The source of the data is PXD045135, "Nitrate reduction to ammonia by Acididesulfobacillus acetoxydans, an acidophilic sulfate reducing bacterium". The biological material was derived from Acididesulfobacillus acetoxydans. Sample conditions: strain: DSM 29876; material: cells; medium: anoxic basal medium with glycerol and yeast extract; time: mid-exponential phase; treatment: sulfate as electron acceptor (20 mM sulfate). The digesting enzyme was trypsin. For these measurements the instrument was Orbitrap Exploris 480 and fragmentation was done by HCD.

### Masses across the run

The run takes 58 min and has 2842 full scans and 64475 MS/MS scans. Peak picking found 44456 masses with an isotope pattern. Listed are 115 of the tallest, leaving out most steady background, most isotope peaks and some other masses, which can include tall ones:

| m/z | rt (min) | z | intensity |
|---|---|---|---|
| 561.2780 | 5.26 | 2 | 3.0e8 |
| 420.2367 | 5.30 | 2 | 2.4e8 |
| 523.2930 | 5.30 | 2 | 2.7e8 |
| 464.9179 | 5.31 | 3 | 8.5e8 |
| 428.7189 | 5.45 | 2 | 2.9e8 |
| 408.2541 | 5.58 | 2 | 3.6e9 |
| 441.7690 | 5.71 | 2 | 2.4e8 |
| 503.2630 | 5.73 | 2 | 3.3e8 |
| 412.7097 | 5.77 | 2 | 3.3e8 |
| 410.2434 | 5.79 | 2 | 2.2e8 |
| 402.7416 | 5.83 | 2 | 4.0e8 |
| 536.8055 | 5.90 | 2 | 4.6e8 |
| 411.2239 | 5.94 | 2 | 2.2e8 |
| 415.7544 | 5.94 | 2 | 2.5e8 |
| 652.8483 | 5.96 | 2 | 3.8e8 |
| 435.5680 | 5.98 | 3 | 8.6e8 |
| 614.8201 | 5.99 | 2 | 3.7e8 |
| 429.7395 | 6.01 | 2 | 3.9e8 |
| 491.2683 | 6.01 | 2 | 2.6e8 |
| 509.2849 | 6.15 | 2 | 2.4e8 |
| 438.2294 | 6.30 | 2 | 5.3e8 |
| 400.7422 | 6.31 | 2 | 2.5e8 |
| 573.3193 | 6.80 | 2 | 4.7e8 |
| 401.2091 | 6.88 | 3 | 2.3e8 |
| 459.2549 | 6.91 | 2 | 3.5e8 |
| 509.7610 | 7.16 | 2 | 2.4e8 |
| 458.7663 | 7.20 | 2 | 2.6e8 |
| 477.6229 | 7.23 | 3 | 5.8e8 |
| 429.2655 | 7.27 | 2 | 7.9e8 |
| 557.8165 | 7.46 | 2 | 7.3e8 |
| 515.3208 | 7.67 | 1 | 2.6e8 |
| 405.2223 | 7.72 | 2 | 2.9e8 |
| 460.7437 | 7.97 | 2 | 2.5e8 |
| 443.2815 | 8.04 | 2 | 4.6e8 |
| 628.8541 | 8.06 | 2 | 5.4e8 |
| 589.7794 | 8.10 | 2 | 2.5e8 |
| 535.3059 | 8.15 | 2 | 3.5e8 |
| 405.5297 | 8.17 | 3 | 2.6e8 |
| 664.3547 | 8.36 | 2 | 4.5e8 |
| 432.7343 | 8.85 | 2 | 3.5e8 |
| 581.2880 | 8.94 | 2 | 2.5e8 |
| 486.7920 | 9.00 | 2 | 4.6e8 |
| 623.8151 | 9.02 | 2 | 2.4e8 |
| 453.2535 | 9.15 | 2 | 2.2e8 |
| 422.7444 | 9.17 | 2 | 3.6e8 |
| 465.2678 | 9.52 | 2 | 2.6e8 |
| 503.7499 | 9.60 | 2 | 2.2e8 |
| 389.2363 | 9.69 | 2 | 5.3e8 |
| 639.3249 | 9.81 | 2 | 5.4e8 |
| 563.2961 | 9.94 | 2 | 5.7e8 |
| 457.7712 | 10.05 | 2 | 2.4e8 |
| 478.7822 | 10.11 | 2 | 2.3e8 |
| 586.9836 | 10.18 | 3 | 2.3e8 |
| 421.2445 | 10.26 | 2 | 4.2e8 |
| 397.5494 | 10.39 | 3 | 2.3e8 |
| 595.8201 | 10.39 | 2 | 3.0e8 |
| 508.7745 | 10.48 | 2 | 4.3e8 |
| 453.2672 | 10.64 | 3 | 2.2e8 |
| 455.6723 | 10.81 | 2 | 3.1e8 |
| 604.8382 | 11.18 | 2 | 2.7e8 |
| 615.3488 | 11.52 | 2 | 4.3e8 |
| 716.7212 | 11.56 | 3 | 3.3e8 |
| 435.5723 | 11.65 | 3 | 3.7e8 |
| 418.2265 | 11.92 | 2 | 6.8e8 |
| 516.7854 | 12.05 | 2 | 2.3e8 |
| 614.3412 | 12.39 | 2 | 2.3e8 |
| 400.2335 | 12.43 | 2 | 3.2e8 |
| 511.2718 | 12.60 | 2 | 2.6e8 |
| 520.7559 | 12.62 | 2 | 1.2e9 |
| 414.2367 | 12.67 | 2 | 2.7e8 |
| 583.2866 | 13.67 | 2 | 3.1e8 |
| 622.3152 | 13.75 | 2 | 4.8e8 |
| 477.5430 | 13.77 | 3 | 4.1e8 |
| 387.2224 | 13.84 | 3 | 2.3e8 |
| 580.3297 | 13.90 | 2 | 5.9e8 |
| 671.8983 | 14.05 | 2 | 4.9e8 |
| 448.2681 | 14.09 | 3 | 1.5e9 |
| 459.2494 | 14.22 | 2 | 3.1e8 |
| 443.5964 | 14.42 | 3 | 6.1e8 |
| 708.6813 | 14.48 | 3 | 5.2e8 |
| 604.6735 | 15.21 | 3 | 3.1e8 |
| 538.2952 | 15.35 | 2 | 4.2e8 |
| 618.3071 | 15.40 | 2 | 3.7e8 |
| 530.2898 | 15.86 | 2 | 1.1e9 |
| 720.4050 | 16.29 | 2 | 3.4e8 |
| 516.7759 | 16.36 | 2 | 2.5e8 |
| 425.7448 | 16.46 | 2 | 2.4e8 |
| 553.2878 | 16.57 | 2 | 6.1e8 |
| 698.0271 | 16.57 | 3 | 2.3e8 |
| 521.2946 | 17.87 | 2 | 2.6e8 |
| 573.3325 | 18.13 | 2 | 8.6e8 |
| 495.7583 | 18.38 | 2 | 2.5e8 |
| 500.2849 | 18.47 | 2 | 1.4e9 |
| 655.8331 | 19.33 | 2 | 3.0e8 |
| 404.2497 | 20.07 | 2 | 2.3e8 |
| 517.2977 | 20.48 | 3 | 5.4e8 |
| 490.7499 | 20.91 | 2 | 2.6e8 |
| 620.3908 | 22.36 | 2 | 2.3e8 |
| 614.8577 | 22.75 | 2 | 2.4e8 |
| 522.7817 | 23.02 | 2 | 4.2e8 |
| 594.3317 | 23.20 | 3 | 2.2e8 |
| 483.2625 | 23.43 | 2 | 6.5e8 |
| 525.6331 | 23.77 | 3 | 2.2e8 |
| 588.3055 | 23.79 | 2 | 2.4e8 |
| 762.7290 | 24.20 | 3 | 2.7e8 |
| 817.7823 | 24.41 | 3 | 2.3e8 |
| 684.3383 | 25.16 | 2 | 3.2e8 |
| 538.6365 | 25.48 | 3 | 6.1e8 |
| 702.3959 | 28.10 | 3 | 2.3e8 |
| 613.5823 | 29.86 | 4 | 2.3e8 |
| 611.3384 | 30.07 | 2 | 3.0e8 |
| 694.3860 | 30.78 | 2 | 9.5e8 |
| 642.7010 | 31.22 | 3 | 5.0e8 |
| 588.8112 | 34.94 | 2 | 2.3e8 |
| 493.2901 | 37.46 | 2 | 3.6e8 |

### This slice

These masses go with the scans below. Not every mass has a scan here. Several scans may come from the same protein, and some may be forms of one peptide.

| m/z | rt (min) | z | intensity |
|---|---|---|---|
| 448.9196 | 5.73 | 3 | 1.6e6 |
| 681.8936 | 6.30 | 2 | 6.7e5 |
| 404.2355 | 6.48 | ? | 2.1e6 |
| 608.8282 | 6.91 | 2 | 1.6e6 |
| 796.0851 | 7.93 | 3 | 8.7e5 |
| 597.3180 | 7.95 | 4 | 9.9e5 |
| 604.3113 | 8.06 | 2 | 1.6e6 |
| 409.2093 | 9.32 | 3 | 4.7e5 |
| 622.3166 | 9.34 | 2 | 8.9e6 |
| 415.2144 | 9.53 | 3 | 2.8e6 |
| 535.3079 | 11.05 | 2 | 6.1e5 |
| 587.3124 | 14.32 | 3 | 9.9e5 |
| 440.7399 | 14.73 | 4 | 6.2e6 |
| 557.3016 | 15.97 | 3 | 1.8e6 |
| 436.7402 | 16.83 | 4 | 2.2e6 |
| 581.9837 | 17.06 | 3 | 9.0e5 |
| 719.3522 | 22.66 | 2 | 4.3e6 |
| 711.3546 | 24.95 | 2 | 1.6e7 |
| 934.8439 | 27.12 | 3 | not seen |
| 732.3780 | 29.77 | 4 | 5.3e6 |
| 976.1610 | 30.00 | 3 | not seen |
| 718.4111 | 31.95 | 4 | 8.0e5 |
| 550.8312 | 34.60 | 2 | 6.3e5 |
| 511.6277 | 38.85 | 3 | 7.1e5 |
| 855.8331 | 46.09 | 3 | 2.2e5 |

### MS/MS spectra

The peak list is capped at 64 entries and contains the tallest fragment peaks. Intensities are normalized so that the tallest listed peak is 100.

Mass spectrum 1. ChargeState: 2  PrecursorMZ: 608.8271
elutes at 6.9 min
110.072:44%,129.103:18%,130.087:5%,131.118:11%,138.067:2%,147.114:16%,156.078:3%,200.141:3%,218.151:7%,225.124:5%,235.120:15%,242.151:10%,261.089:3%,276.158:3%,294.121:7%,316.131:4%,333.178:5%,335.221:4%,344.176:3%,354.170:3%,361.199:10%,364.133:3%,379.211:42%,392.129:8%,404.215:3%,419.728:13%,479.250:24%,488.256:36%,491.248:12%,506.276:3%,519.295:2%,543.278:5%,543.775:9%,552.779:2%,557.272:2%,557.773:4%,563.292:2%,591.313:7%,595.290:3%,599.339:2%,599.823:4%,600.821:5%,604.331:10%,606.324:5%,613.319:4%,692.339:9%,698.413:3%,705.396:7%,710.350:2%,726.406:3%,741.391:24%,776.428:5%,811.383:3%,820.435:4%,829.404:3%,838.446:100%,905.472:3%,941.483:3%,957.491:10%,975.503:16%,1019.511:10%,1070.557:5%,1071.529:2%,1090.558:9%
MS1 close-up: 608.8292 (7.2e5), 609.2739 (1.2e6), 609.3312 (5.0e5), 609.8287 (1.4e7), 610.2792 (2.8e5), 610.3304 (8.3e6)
Leading candidate: LQHPHISAGEK
Confidence: 99%
Assignments:
| m/z | ion |
|---|---|
| 147.114 | y1 |
| 276.158 | y2 |
| 333.178 | y3 |
| 404.215 | y4 |
| 491.248 | y5 |
| 604.331 | y6 |
| 741.391 | y7 |
| 838.446 | y8 |
| 419.728 | y8++ |
| 975.503 | y9 |
| 488.256 | y9++ |
| 242.151 | b2 |
| 379.211 | b3 |
| 613.319 | b5 |
| 726.406 | b6 |
| 129.103 | y1-H2O |
| 130.087 | y1-NH3 |
| 820.435 | y8-H2O |
| 957.491 | y9-H2O |
| 479.250 | y9-H2O++ |
| 543.278 | y10-H2O++ |
| 543.775 | y10-NH3++ |
| 225.124 | b2-NH3 |
| 361.199 | b3-H2O |
| 698.413 | a6 |
| 599.823 | parent-H2O++ |
| 235.120 | internal-HP |
| 506.276 | internal-PHISA |
| 563.292 | internal-PHISAG |
| 110.072 | immonium H |

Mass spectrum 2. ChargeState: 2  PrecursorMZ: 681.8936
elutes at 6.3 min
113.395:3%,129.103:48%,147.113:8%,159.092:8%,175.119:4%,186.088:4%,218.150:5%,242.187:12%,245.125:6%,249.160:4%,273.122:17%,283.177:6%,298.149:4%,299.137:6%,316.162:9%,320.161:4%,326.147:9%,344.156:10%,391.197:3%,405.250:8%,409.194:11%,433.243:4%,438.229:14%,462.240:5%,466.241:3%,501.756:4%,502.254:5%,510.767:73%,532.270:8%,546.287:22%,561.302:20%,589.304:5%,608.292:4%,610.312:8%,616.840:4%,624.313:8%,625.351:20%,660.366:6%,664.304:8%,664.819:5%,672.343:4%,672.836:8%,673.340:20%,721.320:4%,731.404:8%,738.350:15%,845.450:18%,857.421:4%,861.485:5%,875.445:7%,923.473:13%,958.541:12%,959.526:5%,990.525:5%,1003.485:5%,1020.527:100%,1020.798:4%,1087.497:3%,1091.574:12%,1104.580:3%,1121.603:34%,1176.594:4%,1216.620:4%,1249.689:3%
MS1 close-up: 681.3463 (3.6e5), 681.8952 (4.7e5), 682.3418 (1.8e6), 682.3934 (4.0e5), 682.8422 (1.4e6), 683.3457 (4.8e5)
Leading candidate: IKYINAKGEQAK
Confidence: 99%
Assignments:
| m/z | ion |
|---|---|
| 147.113 | y1 |
| 218.150 | y2 |
| 532.270 | y5 |
| 660.366 | y6 |
| 731.404 | y7 |
| 845.450 | y8 |
| 958.541 | y9 |
| 1121.603 | y10 |
| 561.302 | y10++ |
| 1249.689 | y11 |
| 625.351 | y11++ |
| 242.187 | b2 |
| 405.250 | b3 |
| 129.103 | y1-H2O |
| 1104.580 | y10-NH3 |
| 616.840 | y11-NH3++ |
| 391.197 | internal-YIN |
Further peaks fit a co-eluting peptide: GSGAAPGKNSASFGR (2+), giving y1 175.119, b4 273.122, b5 344.156, y4 466.241, y6 624.313, y7 738.350, y9 923.473, y10 1020.527

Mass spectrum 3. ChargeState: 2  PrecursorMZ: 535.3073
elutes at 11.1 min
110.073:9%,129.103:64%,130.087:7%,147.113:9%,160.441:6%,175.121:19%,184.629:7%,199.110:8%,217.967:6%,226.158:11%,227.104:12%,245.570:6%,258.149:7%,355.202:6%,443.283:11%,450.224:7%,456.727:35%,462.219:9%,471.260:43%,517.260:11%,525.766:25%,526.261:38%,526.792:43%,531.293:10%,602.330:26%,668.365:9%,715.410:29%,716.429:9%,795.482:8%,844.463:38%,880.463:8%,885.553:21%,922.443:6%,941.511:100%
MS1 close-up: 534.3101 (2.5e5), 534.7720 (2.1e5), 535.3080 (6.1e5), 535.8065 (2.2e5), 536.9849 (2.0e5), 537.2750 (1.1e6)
Leading candidate: KPELAELNR
Confidence: 99%
Assignments:
| m/z | ion |
|---|---|
| 175.121 | y1 |
| 531.293 | y4 |
| 602.330 | y5 |
| 715.410 | y6 |
| 844.463 | y7 |
| 941.511 | y8 |
| 471.260 | y8++ |
| 226.158 | b2 |
| 355.202 | b3 |
| 668.365 | b6 |
| 526.792 | parent-NH3++ |
| 199.110 | internal-PE-CO |
| 227.104 | internal-PE |

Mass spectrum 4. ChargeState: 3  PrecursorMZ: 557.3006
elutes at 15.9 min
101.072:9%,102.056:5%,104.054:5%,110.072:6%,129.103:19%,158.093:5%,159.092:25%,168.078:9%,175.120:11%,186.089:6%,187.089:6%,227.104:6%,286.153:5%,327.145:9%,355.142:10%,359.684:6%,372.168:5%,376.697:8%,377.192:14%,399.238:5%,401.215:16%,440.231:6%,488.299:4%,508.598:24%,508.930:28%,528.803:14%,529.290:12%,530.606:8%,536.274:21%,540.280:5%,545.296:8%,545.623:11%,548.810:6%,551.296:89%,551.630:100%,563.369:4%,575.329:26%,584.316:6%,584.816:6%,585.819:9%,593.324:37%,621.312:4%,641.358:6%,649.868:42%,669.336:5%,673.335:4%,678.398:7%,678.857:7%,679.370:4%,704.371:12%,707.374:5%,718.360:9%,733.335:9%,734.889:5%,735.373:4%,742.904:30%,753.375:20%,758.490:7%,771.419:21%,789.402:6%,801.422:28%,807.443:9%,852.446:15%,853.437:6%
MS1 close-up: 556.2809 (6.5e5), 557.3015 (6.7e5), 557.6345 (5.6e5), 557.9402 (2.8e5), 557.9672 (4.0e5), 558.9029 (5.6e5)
Leading candidate: QGWLERVPESANRK
Confidence: 99%
Assignments:
| m/z | ion |
|---|---|
| 488.299 | y4 |
| 575.329 | y5 |
| 704.371 | y6 |
| 801.422 | y7 |
| 401.215 | y7++ |
| 528.803 | y9++ |
| 593.324 | y10++ |
| 649.868 | y11++ |
| 742.904 | y12++ |
| 771.419 | y13++ |
| 186.089 | b2 |
| 372.168 | b3 |
| 129.103 | y1-H2O |
| 584.316 | y10-H2O++ |
| 584.816 | y10-NH3++ |
| 641.358 | y11-NH3++ |
| 168.078 | b2-H2O |
| 355.142 | b3-NH3 |
| 753.375 | b6-NH3 |
| 376.697 | b6-H2O++ |
| 377.192 | b6-NH3++ |
| 852.446 | b7-NH3 |
| 101.072 | a1 |
| 158.093 | a2 |
| 551.296 | parent-H2O+++ |
| 551.630 | parent-NH3+++ |
| 227.104 | internal-PE |
| 286.153 | internal-ER |
| 399.238 | internal-LER |
| 102.056 | immonium E |
| 159.092 | immonium W |
Further peaks fit a co-eluting peptide: RVESM[Oxidation]NMEDKIFR (3+), giving y1 175.120, y4 563.369, y5 678.398, b6 733.335, y6 807.443

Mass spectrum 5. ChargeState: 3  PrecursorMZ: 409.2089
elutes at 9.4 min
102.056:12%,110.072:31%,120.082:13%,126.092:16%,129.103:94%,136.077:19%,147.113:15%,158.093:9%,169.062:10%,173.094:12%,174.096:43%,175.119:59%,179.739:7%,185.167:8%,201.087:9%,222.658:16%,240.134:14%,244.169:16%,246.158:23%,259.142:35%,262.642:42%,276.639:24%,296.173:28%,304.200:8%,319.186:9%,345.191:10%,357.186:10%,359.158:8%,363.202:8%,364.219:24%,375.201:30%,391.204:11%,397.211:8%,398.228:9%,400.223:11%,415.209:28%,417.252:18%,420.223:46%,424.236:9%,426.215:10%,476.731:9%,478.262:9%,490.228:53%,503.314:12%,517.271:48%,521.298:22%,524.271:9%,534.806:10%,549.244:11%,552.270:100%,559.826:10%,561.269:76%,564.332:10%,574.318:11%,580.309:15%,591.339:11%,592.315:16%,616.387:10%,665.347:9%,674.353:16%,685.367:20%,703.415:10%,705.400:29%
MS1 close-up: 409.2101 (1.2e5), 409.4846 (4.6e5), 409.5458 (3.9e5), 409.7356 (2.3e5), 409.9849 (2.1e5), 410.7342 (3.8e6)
Leading candidate: [Glu->pyro-Glu]-EFRHLADEAR
Confidence: 55%
Assignments:
| m/z | ion |
|---|---|
| 175.119 | y1 |
| 246.158 | y2 |
| 375.201 | y3 |
| 490.228 | y4 |
| 561.269 | y5 |
| 674.353 | y6 |
| 415.209 | b3 |
| 552.270 | b4 |
| 276.639 | b4++ |
| 665.347 | b5 |
| 426.215 | b7++ |
| 158.093 | y1-NH3 |
| 357.186 | y3-H2O |
| 397.211 | y7-H2O++ |
| 102.056 | immonium E |
| 110.072 | immonium H |
| 120.082 | immonium F |

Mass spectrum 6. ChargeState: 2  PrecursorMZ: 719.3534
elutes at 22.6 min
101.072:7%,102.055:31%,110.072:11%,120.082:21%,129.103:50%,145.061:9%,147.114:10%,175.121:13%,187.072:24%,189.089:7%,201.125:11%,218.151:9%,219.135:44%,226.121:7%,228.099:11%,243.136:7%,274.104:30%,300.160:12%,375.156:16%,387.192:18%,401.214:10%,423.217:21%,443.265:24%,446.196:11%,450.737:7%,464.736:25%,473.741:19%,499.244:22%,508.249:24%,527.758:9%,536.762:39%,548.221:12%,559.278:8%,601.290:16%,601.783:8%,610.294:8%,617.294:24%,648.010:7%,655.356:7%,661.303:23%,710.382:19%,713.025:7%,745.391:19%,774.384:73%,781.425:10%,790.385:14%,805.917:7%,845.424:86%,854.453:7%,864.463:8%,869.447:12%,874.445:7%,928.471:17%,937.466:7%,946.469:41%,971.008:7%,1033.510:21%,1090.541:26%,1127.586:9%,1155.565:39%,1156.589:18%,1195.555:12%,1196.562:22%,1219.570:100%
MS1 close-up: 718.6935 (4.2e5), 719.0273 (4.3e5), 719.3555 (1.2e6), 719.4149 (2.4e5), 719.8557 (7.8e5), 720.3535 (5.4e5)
Leading candidate: M[Oxidation]REDLLATSGELS
Confidence: 99%
Assignments:
| m/z | ion |
|---|---|
| 219.135 | y2 |
| 548.221 | b4 |
| 661.303 | b5 |
| 774.384 | b6 |
| 845.424 | b7 |
| 423.217 | b7++ |
| 946.469 | b8 |
| 473.741 | b8++ |
| 1033.510 | b9 |
| 1090.541 | b10 |
| 1219.570 | b11 |
| 610.294 | b11++ |
| 201.125 | y2-H2O |
| 387.192 | y4-H2O |
| 781.425 | b7-CH4SO |
| 928.471 | b8-H2O |
| 464.736 | b8-H2O++ |
| 508.249 | b9-H2O++ |
| 536.762 | b10-H2O++ |
| 601.290 | b11-H2O++ |
| 601.783 | b11-NH3++ |
| 145.061 | internal-SG |
| 187.072 | internal-GE |
| 189.089 | internal-TS |
| 243.136 | internal-EL |
| 274.104 | internal-SGE |
| 300.160 | internal-GEL |
| 375.156 | internal-TSGE |
| 102.055 | immonium E |
Further peaks fit a co-eluting peptide: RQMSVSTFEEITKSEPER (3+), giving y1 175.121, y5 617.294, y6 745.391, b8 937.466, b10 1195.555

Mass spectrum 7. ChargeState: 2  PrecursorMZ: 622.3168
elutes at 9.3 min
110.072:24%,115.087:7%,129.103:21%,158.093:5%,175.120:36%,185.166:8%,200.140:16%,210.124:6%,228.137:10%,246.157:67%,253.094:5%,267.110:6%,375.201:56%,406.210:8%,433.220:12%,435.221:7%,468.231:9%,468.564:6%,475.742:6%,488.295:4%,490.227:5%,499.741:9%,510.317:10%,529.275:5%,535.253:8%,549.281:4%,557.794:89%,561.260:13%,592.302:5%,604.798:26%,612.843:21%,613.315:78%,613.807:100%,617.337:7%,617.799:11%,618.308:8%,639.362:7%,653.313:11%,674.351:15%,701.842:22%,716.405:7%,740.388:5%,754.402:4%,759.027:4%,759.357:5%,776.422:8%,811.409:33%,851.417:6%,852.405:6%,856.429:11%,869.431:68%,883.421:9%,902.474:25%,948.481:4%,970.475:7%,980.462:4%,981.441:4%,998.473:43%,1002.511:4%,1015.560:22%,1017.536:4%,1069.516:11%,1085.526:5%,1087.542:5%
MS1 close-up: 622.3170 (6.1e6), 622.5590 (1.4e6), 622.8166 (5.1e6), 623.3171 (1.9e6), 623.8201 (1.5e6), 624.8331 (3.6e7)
Leading candidate: EFRHLADEAR
Confidence: 99%
Assignments:
| m/z | ion |
|---|---|
| 175.120 | y1 |
| 246.157 | y2 |
| 375.201 | y3 |
| 490.227 | y4 |
| 561.260 | y5 |
| 674.351 | y6 |
| 811.409 | y7 |
| 406.210 | y7++ |
| 557.794 | y9++ |
| 433.220 | b3 |
| 754.402 | b6 |
| 869.431 | b7 |
| 435.221 | b7++ |
| 998.473 | b8 |
| 499.741 | b8++ |
| 1069.516 | b9 |
| 158.093 | y1-NH3 |
| 475.742 | y8-NH3++ |
| 549.281 | y9-NH3++ |
| 851.417 | b7-H2O |
| 852.405 | b7-NH3 |
| 980.462 | b8-H2O |
| 981.441 | b8-NH3 |
| 970.475 | a8 |
| 613.315 | parent-H2O++ |
| 613.807 | parent-NH3++ |
| 110.072 | immonium H |
Further peaks fit a co-eluting peptide: QVIGEVEAGGKR (2+), giving b2 228.137, y5 488.295, y6 617.337, y7 716.405, y9 902.474, y10 1015.560

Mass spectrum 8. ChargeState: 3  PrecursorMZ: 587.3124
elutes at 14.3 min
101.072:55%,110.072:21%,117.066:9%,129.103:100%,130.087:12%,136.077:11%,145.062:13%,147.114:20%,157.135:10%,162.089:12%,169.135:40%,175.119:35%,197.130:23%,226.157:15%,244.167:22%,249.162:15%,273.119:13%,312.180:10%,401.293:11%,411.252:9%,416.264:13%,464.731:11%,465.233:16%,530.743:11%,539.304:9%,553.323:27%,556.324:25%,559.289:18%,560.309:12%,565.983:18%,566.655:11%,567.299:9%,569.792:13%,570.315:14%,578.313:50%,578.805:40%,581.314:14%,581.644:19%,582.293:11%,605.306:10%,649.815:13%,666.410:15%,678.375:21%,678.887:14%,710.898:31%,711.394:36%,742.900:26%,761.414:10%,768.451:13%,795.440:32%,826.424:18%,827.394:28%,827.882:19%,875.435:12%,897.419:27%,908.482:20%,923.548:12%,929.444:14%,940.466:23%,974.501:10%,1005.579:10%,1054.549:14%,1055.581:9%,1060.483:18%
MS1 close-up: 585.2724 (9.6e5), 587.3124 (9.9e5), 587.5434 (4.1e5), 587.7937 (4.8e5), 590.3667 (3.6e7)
Leading candidate: M[Oxidation]KESLTMKEIHQIR
Confidence: 99%
Assignments:
| m/z | ion |
|---|---|
| 175.119 | y1 |
| 416.264 | y3 |
| 553.323 | y4 |
| 666.410 | y5 |
| 795.440 | y6 |
| 923.548 | y7 |
| 578.313 | y9++ |
| 678.375 | y11++ |
| 742.900 | y12++ |
| 605.306 | b5 |
| 565.983 | parent-CH4SO+++ |
| 581.314 | parent-H2O+++ |
| 581.644 | parent-NH3+++ |
| 101.072 | immonium Q |
| 110.072 | immonium H |
Further peaks fit a co-eluting peptide: SGQPVPKPEEPM[Oxidation]DLDATQVHR (4+), giving b2 145.062, b3 273.119, y2 312.180, y4 539.304, y6 711.394, y7 826.424

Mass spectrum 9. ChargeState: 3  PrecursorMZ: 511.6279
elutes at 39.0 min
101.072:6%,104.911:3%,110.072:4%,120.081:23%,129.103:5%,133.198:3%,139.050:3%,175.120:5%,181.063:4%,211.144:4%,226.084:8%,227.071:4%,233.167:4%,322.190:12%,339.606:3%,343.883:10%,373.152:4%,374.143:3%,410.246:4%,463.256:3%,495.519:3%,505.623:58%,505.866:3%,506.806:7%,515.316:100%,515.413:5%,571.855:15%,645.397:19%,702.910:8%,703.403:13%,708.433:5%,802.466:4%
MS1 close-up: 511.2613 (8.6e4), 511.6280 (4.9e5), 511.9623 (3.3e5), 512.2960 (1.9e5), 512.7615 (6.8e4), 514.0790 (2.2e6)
Leading candidate: QDFLPLIVREFR
Confidence: 99%
Assignments:
| m/z | ion |
|---|---|
| 175.120 | y1 |
| 322.190 | y2 |
| 410.246 | y6++ |
| 515.316 | y8++ |
| 571.855 | y9++ |
| 645.397 | y10++ |
| 702.910 | y11++ |
| 802.466 | y6-NH3 |
| 506.806 | y8-NH3++ |
| 226.084 | b2-H2O |
| 227.071 | b2-NH3 |
| 373.152 | b3-H2O |
| 374.143 | b3-NH3 |
| 101.072 | a1 |
| 505.623 | parent-H2O+++ |
| 211.144 | internal-LP |
| 120.081 | immonium F |

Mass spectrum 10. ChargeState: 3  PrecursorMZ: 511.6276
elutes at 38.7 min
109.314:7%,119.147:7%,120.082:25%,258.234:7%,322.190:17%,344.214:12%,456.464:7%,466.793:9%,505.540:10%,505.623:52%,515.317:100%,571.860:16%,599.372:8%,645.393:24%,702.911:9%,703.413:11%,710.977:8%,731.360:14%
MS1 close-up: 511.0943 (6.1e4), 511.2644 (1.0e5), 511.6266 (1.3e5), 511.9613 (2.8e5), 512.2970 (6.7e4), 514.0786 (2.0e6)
The same precursor as scan 9 and at about the same time. The peaks in common include scan 9's y2, y8++, y9++, y10++ and y11++.
Leading candidate: QDFLPLIVREFR
Confidence: 99%
Assignments:
| m/z | ion |
|---|---|
| 322.190 | y2 |
| 466.793 | y7++ |
| 515.317 | y8++ |
| 571.860 | y9++ |
| 645.393 | y10++ |
| 702.911 | y11++ |
| 505.623 | parent-H2O+++ |
| 120.082 | immonium F |
| 703.413 | y11++ 13C |

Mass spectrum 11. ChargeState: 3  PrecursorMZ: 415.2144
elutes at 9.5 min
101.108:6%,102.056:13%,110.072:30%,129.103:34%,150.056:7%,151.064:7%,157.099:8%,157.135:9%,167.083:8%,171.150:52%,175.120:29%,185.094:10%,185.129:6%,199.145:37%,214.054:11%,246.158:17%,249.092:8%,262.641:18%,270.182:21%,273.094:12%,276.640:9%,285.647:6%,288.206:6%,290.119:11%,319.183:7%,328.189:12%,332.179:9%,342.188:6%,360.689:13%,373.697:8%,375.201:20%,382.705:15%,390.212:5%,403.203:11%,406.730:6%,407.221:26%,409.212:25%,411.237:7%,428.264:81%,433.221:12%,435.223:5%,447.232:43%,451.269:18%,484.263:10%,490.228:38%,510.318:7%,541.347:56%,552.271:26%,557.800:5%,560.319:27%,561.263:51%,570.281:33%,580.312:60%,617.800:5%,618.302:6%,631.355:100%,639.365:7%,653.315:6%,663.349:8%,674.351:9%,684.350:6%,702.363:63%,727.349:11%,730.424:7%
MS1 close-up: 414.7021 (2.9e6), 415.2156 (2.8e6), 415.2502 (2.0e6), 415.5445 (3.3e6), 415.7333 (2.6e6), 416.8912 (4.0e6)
Same neutral mass as scan 7, at another charge and at about the same time. The peaks in common include scan 7's b7++, y1, y2, y3, y4, y5, y6 and y9++.
Leading candidate: EFRHLADEAR
Confidence: 99%
Assignments:
| m/z | ion |
|---|---|
| 175.120 | y1 |
| 246.158 | y2 |
| 375.201 | y3 |
| 490.228 | y4 |
| 561.263 | y5 |
| 674.351 | y6 |
| 484.263 | y8++ |
| 557.800 | y9++ |
| 433.221 | b3 |
| 570.281 | b4 |
| 285.647 | b4++ |
| 342.188 | b5++ |
| 435.223 | b7++ |
| 552.271 | b4-H2O |
| 276.640 | b4-H2O++ |
| 102.056 | a1 |
| 409.212 | parent-H2O+++ |
| 110.072 | immonium H |
Further peaks fit a co-eluting peptide: VVALGGTGR (2+), giving b2 199.145, b3 270.182, y4 390.212, y5 447.232, y6 560.319, y7 631.355, y8 730.424

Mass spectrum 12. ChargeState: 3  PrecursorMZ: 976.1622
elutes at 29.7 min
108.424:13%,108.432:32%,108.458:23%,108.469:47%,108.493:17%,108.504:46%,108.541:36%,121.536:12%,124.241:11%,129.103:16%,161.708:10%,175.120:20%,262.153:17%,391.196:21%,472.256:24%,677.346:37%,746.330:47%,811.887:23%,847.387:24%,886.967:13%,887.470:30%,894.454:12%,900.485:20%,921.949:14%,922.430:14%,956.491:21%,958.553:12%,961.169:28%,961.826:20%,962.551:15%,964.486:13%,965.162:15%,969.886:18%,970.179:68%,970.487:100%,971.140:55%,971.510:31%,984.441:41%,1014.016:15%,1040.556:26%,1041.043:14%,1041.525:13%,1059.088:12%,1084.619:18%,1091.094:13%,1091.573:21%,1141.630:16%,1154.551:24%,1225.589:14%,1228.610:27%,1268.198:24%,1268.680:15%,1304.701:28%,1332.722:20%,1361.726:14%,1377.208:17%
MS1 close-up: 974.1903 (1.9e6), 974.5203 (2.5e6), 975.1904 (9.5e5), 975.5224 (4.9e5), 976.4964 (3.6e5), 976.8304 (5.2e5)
Leading candidate: SRLDSVIEALGYGPDKAGIHTPEESER
Confidence: 99%
Assignments:
| m/z | ion |
|---|---|
| 175.120 | y1 |
| 391.196 | y3 |
| 746.330 | y6 |
| 847.387 | y7 |
| 984.441 | y8 |
| 1154.551 | y10 |
| 1225.589 | y11 |
| 677.346 | y12++ |
| 811.887 | y15++ |
| 921.949 | y17++ |
| 1014.016 | y19++ |
| 472.256 | b4 |
| 900.485 | b8 |
| 971.510 | b9 |
| 1084.619 | b10 |
| 1141.630 | b11 |
| 1304.701 | b12 |
| 1361.726 | b13 |
| 886.967 | b17++ |
| 1040.556 | b20++ |
| 1091.094 | b21++ |
| 970.487 | parent-NH3+++ |

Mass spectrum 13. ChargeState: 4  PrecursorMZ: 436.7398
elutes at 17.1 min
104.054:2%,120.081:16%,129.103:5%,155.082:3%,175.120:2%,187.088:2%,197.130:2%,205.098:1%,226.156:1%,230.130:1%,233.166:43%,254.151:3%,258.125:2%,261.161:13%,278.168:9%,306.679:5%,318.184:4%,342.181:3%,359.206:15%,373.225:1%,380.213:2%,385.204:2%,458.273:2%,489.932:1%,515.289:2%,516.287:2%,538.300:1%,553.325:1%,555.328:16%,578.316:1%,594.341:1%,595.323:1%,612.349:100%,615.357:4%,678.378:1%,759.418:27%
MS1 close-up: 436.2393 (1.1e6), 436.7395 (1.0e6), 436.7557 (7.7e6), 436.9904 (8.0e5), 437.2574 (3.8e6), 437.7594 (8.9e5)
Relative to scan 8, the neutral mass is about 15.99 Da lighter. Shared peaks include that scan's y1, y4, y9++ and y11++.
Leading candidate: MKESLTMKEIHQIR
Confidence: 90%
Assignments:
| m/z | ion |
|---|---|
| 175.120 | y1 |
| 553.325 | y4 |
| 578.316 | y9++ |
| 678.378 | y11++ |
| 538.300 | y13+++ |
| 104.054 | immonium M |
Further peaks fit a co-eluting peptide: IFGPVPSR (2+), giving b2 261.161, b3 318.184, y3 359.206, y4 458.273, y5 555.328, y6 612.349, y7 759.418

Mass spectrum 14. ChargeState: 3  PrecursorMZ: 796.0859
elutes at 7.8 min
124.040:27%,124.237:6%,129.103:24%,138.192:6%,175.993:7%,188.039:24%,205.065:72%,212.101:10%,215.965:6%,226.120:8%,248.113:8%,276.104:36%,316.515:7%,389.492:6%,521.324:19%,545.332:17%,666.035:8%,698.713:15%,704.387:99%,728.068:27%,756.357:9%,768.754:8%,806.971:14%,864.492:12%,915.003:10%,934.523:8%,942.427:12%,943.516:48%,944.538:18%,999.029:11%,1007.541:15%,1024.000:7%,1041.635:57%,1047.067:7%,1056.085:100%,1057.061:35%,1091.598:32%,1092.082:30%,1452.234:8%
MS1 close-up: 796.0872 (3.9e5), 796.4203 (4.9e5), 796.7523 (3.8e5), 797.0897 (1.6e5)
Leading candidate: GM[Oxidation]APQGTDTAEAAKPVTAKPVTTK
Confidence: 90%
Assignments:
| m/z | ion |
|---|---|
| 545.332 | y5 |
| 1041.635 | y10 |
| 521.324 | y10++ |
| 806.971 | y16++ |
| 864.492 | y17++ |
| 915.003 | y18++ |
| 943.516 | y19++ |
| 1007.541 | y20++ |
| 1056.085 | y21++ |
| 704.387 | y21+++ |
| 1091.598 | y22++ |
| 728.068 | y22+++ |
| 205.065 | b2 |
| 276.104 | b3 |
| 129.103 | y1-H2O |
| 934.523 | y19-H2O++ |
| 999.029 | y20-NH3++ |
| 1047.067 | y21-H2O++ |
| 226.120 | internal-PQ |

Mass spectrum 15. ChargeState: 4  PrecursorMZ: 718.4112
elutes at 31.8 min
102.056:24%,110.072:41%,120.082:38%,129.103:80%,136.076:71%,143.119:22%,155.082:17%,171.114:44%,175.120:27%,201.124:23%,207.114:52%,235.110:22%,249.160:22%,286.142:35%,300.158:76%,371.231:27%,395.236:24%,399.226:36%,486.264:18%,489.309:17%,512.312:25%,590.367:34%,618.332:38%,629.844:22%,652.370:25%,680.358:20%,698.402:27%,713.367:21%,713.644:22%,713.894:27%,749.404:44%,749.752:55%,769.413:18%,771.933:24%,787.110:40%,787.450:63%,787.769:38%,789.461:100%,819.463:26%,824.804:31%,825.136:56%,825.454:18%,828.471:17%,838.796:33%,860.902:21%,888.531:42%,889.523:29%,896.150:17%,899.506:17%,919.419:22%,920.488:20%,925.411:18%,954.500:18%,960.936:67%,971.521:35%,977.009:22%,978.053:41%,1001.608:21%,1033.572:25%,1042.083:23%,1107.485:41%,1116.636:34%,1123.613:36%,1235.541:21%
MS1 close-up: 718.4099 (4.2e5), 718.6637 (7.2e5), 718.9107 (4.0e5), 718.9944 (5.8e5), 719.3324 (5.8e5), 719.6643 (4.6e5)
Leading candidate: LGEVLLYQGDKPLQTVDLVAQTSVKR
Confidence: 99%
Assignments:
| m/z | ion |
|---|---|
| 175.120 | y1 |
| 489.309 | y4 |
| 590.367 | y5 |
| 789.461 | y7 |
| 395.236 | y7++ |
| 888.531 | y8 |
| 1001.608 | y9 |
| 1116.636 | y10 |
| 978.053 | y18++ |
| 652.370 | y18+++ |
| 1042.083 | y19++ |
| 1123.613 | y20++ |
| 749.404 | y20+++ |
| 787.110 | y21+++ |
| 824.804 | y22+++ |
| 171.114 | b2 |
| 300.158 | b3 |
| 399.226 | b4 |
| 512.312 | b5 |
| 713.894 | b13++ |
| 899.506 | b25+++ |
| 1033.572 | y19-NH3++ |
| 769.413 | b14-NH3++ |
| 819.463 | b15-H2O++ |
| 143.119 | a2 |
| 371.231 | a4 |
| 201.124 | internal-TV |
| 286.142 | internal-GEV |
| 102.056 | immonium E |
| 136.076 | immonium Y |
| 787.450 | y21+++ 13C |
| 825.136 | y22+++ 13C |

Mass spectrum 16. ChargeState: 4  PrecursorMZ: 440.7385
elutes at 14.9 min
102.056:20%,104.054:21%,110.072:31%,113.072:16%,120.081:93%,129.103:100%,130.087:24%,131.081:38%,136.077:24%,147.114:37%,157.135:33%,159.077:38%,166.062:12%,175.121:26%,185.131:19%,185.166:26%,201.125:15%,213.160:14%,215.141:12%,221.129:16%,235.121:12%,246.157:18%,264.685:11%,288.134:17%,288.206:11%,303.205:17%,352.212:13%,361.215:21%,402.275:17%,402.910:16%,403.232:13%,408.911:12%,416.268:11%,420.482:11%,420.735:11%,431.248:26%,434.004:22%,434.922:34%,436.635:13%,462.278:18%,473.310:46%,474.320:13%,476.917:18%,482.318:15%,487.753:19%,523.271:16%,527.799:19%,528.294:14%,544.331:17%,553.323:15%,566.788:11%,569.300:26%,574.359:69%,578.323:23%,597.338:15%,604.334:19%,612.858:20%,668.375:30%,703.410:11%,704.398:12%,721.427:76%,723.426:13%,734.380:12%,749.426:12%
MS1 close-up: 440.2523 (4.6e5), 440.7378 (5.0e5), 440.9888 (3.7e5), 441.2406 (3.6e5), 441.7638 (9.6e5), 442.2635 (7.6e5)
The same neutral mass as scan 8, in a different charge state. Recurring here: scan 8's y1, y3, y4 and y9++.
Leading candidate: M[Oxidation]KESLTMKEIHQIR
Confidence: 85%
Assignments:
| m/z | ion |
|---|---|
| 175.121 | y1 |
| 288.206 | y2 |
| 416.268 | y3 |
| 553.323 | y4 |
| 462.278 | y7++ |
| 527.799 | y8++ |
| 578.323 | y9++ |
| 102.056 | immonium E |
| 104.054 | immonium M |
| 110.072 | immonium H |
Further peaks fit a co-eluting peptide: GTFTAVGVK (2+), giving y1 147.114, b2 159.077, y3 303.205, y4 402.275, y5 473.310, y6 574.359, y7 721.427

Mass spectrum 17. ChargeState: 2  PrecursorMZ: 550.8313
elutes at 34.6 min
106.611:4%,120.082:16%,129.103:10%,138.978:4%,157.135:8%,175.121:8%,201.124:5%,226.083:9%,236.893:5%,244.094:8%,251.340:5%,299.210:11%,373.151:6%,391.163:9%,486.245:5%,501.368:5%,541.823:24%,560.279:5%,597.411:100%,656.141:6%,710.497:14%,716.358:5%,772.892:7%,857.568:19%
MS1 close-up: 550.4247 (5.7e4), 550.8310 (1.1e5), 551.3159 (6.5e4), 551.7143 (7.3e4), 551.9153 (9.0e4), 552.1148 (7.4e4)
Leading candidate: QDFLPLIVR
Confidence: 99%
Assignments:
| m/z | ion |
|---|---|
| 175.121 | y1 |
| 597.411 | y5 |
| 299.210 | y5++ |
| 710.497 | y6 |
| 857.568 | y7 |
| 244.094 | b2 |
| 391.163 | b3 |
| 226.083 | b2-H2O |
| 373.151 | b3-H2O |
| 541.823 | parent-H2O++ |
| 120.082 | immonium F |

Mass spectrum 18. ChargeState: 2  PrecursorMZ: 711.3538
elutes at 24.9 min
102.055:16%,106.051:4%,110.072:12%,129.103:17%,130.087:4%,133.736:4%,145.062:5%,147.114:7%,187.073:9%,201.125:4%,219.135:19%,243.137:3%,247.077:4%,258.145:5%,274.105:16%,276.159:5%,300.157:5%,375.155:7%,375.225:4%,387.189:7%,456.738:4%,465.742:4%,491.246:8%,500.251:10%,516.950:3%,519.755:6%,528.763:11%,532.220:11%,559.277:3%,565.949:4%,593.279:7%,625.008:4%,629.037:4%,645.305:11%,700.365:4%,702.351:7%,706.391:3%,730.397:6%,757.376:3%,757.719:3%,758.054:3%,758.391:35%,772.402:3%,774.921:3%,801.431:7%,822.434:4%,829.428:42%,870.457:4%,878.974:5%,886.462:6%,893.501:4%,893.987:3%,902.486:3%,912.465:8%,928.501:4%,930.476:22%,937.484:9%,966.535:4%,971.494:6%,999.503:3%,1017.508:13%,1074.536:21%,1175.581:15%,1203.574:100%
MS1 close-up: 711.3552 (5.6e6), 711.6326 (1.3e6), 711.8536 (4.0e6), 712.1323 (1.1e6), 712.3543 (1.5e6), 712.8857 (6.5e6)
Against scan 6, this peptide measures about 16.00 Da lighter. Recurring here: that scan's y2. Shifted by that mass: scan 6's b4 to 532.220, b5 to 645.305, b6 to 758.391, b7 to 829.428, b8 to 930.476.
Leading candidate: MREDLLATSGELS
Confidence: 99%
Assignments:
| m/z | ion |
|---|---|
| 106.051 | y1 |
| 219.135 | y2 |
| 593.279 | y6 |
| 532.220 | b4 |
| 645.305 | b5 |
| 758.391 | b6 |
| 829.428 | b7 |
| 930.476 | b8 |
| 465.742 | b8++ |
| 1017.508 | b9 |
| 1074.536 | b10 |
| 1203.574 | b11 |
| 201.125 | y2-H2O |
| 387.189 | y4-H2O |
| 912.465 | b8-H2O |
| 456.738 | b8-H2O++ |
| 999.503 | b9-H2O |
| 500.251 | b9-H2O++ |
| 528.763 | b10-H2O++ |
| 730.397 | a6 |
| 801.431 | a7 |
| 902.486 | a8 |
| 1175.581 | a11 |
| 702.351 | parent-H2O++ |
| 145.062 | internal-SG |
| 187.073 | internal-GE |
| 243.137 | internal-EL |
| 274.105 | internal-SGE |
| 300.157 | internal-GEL |
| 375.155 | internal-TSGE |
| 102.055 | immonium E |

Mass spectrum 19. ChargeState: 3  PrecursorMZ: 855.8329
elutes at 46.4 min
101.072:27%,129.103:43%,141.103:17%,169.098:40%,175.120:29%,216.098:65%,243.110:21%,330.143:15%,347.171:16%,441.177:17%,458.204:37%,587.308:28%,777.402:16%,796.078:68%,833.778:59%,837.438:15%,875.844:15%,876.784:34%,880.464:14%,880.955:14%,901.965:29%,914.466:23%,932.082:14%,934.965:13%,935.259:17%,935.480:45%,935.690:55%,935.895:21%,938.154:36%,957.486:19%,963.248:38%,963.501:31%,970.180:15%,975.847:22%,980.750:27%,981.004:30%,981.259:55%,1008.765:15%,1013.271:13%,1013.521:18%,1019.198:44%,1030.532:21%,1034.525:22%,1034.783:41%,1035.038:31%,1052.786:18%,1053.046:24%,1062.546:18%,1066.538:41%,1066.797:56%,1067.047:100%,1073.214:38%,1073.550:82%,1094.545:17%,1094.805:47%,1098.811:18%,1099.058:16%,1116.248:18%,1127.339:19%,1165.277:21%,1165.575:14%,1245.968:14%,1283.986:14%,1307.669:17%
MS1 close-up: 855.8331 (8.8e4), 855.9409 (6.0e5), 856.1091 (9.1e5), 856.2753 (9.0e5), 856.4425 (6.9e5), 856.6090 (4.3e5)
Leading candidate: none found

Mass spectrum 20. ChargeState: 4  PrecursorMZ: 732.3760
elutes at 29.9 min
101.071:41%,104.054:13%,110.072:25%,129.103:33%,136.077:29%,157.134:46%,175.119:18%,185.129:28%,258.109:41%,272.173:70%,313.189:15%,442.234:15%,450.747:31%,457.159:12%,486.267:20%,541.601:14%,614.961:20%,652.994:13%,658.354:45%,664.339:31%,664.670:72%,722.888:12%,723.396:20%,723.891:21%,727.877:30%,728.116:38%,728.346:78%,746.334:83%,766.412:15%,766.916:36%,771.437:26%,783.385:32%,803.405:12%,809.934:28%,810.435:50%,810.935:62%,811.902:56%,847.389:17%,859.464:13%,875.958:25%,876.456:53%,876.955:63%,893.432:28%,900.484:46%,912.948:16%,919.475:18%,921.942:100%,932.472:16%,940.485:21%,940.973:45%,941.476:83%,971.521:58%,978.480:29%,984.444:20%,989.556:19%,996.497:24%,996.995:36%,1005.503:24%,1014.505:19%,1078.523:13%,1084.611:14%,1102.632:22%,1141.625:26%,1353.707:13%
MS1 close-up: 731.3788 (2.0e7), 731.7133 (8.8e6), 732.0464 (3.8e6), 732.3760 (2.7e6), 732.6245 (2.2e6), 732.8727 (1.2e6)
Same neutral mass as scan 12, in a different charge state and at about the same time. Shared peaks include scan 12's b10, b11, y1, y6, y7, y8, y15++ and y17++.
Leading candidate: SRLDSVIEALGYGPDKAGIHTPEESER
Confidence: 90%
Assignments:
| m/z | ion |
|---|---|
| 175.119 | y1 |
| 746.334 | y6 |
| 847.389 | y7 |
| 984.444 | y8 |
| 1353.707 | y12 |
| 783.385 | y14++ |
| 811.902 | y15++ |
| 541.601 | y15+++ |
| 893.432 | y16++ |
| 921.942 | y17++ |
| 614.961 | y17+++ |
| 978.480 | y18++ |
| 1078.523 | y20++ |
| 658.354 | b6 |
| 771.437 | b7 |
| 900.484 | b8 |
| 450.747 | b8++ |
| 971.521 | b9 |
| 486.267 | b9++ |
| 1084.611 | b10 |
| 1141.625 | b11 |
| 912.948 | y17-H2O++ |
| 1005.503 | y19-NH3++ |
| 442.234 | b8-NH3++ |
| 727.877 | parent-H2O++++ |
| 728.116 | parent-NH3++++ |
| 110.072 | immonium H |
| 136.077 | immonium Y |

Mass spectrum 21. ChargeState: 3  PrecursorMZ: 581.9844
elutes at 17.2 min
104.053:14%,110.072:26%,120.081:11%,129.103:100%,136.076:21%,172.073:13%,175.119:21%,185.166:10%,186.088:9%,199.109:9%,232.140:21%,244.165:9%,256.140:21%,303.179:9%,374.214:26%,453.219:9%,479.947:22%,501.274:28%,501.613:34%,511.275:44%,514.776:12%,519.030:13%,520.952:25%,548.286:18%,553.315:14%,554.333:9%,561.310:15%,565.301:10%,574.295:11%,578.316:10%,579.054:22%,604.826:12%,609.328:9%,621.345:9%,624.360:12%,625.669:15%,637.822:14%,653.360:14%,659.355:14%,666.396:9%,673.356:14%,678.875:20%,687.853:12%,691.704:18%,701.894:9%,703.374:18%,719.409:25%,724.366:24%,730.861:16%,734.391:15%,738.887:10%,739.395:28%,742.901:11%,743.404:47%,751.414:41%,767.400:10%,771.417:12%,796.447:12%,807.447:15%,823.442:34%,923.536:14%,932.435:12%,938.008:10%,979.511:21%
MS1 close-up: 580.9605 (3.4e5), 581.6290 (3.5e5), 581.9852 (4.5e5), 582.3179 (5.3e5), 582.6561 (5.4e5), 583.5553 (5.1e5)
The same neutral mass as scan 13, in a different charge state and at about the same time. Shared peaks include scan 13's y1, y4 and y9++.
Leading candidate: MKESLTMKEIHQIR
Confidence: 90%
Assignments:
| m/z | ion |
|---|---|
| 175.119 | y1 |
| 553.315 | y4 |
| 666.396 | y5 |
| 923.536 | y7 |
| 578.316 | y9++ |
| 742.901 | y12++ |
| 734.391 | y12-NH3++ |
| 186.088 | b3-H2O++ |
| 932.435 | b8-NH3 |
| 104.053 | immonium M |
| 110.072 | immonium H |

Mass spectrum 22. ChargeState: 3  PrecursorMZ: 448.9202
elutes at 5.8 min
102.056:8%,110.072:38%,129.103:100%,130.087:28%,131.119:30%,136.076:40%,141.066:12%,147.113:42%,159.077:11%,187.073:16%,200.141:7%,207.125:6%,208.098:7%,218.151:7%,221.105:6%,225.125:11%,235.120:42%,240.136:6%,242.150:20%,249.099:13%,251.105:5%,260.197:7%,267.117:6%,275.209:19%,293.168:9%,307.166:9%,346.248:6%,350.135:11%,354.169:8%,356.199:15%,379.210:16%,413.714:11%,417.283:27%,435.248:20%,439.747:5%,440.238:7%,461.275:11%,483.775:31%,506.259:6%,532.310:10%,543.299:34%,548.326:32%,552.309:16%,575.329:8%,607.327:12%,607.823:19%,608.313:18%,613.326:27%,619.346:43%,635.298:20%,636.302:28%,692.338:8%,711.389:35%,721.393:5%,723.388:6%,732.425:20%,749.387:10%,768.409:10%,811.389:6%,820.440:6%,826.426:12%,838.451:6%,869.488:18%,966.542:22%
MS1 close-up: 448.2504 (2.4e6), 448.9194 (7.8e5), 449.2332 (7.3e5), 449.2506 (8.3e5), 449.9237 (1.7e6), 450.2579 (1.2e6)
Against scan 1, this peptide measures about 128.10 Da heavier. The peaks in common include scan 1's b2, b3, b5 and y1. Moved by the same mass: that scan's y3 to 461.275 (y4 here), y4 to 532.310 (y5 here), y5 to 619.346 (y6 here), y6 to 732.425 (y7 here), y7 to 869.488 (y8 here).
Leading candidate: LQHPHISAGEKK
Confidence: 99%
Assignments:
| m/z | ion |
|---|---|
| 147.113 | y1 |
| 275.209 | y2 |
| 461.275 | y4 |
| 532.310 | y5 |
| 619.346 | y6 |
| 732.425 | y7 |
| 869.488 | y8 |
| 435.248 | y8++ |
| 966.542 | y9 |
| 483.775 | y9++ |
| 552.309 | y10++ |
| 242.150 | b2 |
| 379.210 | b3 |
| 613.326 | b5 |
| 307.166 | b5++ |
| 129.103 | y1-H2O |
| 130.087 | y1-NH3 |
| 543.299 | y10-H2O++ |
| 607.327 | y11-H2O++ |
| 607.823 | y11-NH3++ |
| 225.125 | b2-NH3 |
| 141.066 | internal-SA-H2O |
| 159.077 | internal-SA |
| 187.073 | internal-GE |
| 207.125 | internal-HP-CO |
| 235.120 | internal-HP |
| 102.056 | immonium E |
| 110.072 | immonium H |

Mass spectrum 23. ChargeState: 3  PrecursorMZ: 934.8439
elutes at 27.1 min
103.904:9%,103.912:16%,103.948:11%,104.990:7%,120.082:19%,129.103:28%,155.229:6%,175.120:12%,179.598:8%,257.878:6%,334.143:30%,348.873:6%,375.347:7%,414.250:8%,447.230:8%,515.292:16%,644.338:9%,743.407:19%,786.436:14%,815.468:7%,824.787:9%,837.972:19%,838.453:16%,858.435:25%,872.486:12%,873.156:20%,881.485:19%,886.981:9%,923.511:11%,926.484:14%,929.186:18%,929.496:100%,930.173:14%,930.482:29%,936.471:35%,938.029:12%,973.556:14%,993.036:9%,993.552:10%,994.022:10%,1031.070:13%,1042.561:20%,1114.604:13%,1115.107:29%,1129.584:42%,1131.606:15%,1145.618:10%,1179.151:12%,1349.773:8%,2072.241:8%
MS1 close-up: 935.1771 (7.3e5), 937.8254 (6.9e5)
Leading candidate: ADFLKDKVNTVLSNKSLADVETPAAR
Confidence: 99%
Assignments:
| m/z | ion |
|---|---|
| 175.120 | y1 |
| 414.250 | y4 |
| 515.292 | y5 |
| 644.338 | y6 |
| 743.407 | y7 |
| 858.435 | y8 |
| 1042.561 | y10 |
| 1129.584 | y11 |
| 786.436 | y15++ |
| 993.036 | y19++ |
| 1114.604 | y21++ |
| 334.143 | b3 |
| 447.230 | b4 |
| 872.486 | b16-NH3++ |
| 120.082 | immonium F |
| 1115.107 | y21++ 13C |

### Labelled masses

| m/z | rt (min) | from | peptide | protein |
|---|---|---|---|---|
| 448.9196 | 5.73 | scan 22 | LQHPHISAGEKK | atpH |
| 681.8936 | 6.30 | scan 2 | IKYINAKGEQAK | Uncharacterized protein (A0A8S0Y2X2) |
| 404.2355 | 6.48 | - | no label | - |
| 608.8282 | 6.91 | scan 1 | LQHPHISAGEK | atpH |
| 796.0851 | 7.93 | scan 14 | GM[Oxidation]APQGTDTAEAAKPVTAKPVTTK | Pyruvate ferredoxin/flavodoxin oxidoreductase protein (A0A8S0XV34) |
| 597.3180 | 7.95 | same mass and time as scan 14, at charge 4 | GM[Oxidation]APQGTDTAEAAKPVTAKPVTTK | Pyruvate ferredoxin/flavodoxin oxidoreductase protein (A0A8S0XV34) |
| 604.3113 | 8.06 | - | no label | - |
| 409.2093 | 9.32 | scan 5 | [Glu->pyro-Glu]-EFRHLADEAR (uncertain) | atpH, if the peptide is right |
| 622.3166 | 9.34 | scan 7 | EFRHLADEAR | atpH |
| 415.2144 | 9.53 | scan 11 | EFRHLADEAR | atpH |
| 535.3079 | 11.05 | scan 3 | KPELAELNR | Pyruvate ferredoxin/flavodoxin oxidoreductase protein (A0A8S0XV34) |
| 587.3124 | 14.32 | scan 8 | M[Oxidation]KESLTMKEIHQIR | Uncharacterized protein (A0A8S0Y2X2) |
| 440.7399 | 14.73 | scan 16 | M[Oxidation]KESLTMKEIHQIR | Uncharacterized protein (A0A8S0Y2X2) |
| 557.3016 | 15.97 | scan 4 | QGWLERVPESANRK | Transcriptional regulator Spx (A0A8S0WEM1) |
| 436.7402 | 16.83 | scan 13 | MKESLTMKEIHQIR | Uncharacterized protein (A0A8S0Y2X2) |
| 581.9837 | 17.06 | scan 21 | MKESLTMKEIHQIR | Uncharacterized protein (A0A8S0Y2X2) |
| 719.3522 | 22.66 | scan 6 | M[Oxidation]REDLLATSGELS | atpH |
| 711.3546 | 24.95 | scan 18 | MREDLLATSGELS | atpH |
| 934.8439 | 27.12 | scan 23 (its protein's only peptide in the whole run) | ADFLKDKVNTVLSNKSLADVETPAAR | Flagellar protein FliL (A0A8S0WHW7) (rests on one peptide) |
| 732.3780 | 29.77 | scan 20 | SRLDSVIEALGYGPDKAGIHTPEESER | DUF2089 domain-containing protein (A0A8S0Y1X3) |
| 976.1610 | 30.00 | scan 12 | SRLDSVIEALGYGPDKAGIHTPEESER | DUF2089 domain-containing protein (A0A8S0Y1X3) |
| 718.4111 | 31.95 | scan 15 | LGEVLLYQGDKPLQTVDLVAQTSVKR | serine-type D-Ala-D-Ala carboxypeptidase (A0A8S0XY66) |
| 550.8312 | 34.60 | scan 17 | QDFLPLIVR | atpH |
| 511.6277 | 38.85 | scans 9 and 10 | QDFLPLIVREFR | atpH |
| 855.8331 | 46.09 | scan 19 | no label | - |

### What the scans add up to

- Scans 1, 6, 7, 9, 10, 11, 17, 18 and 22: 6 peptides of ATP synthase subunit delta (atpH, A0A8S0W6C7). These scans cover residues 48-59, 87-105 and 172-184 of its 184 residues. Scan 5 may belong here too.
- Scans 2, 8, 13, 16 and 21: 2 peptides of Uncharacterized protein (DEACI_1936, A0A8S0Y2X2). These scans cover residues 2-15 and 31-42 of its 50 residues.
- Scans 3 and 14: 2 peptides of Pyruvate ferredoxin/flavodoxin oxidoreductase protein (DEACI_0623, A0A8S0XV34). These scans cover residues 10-33 and 187-195 of its 208 residues.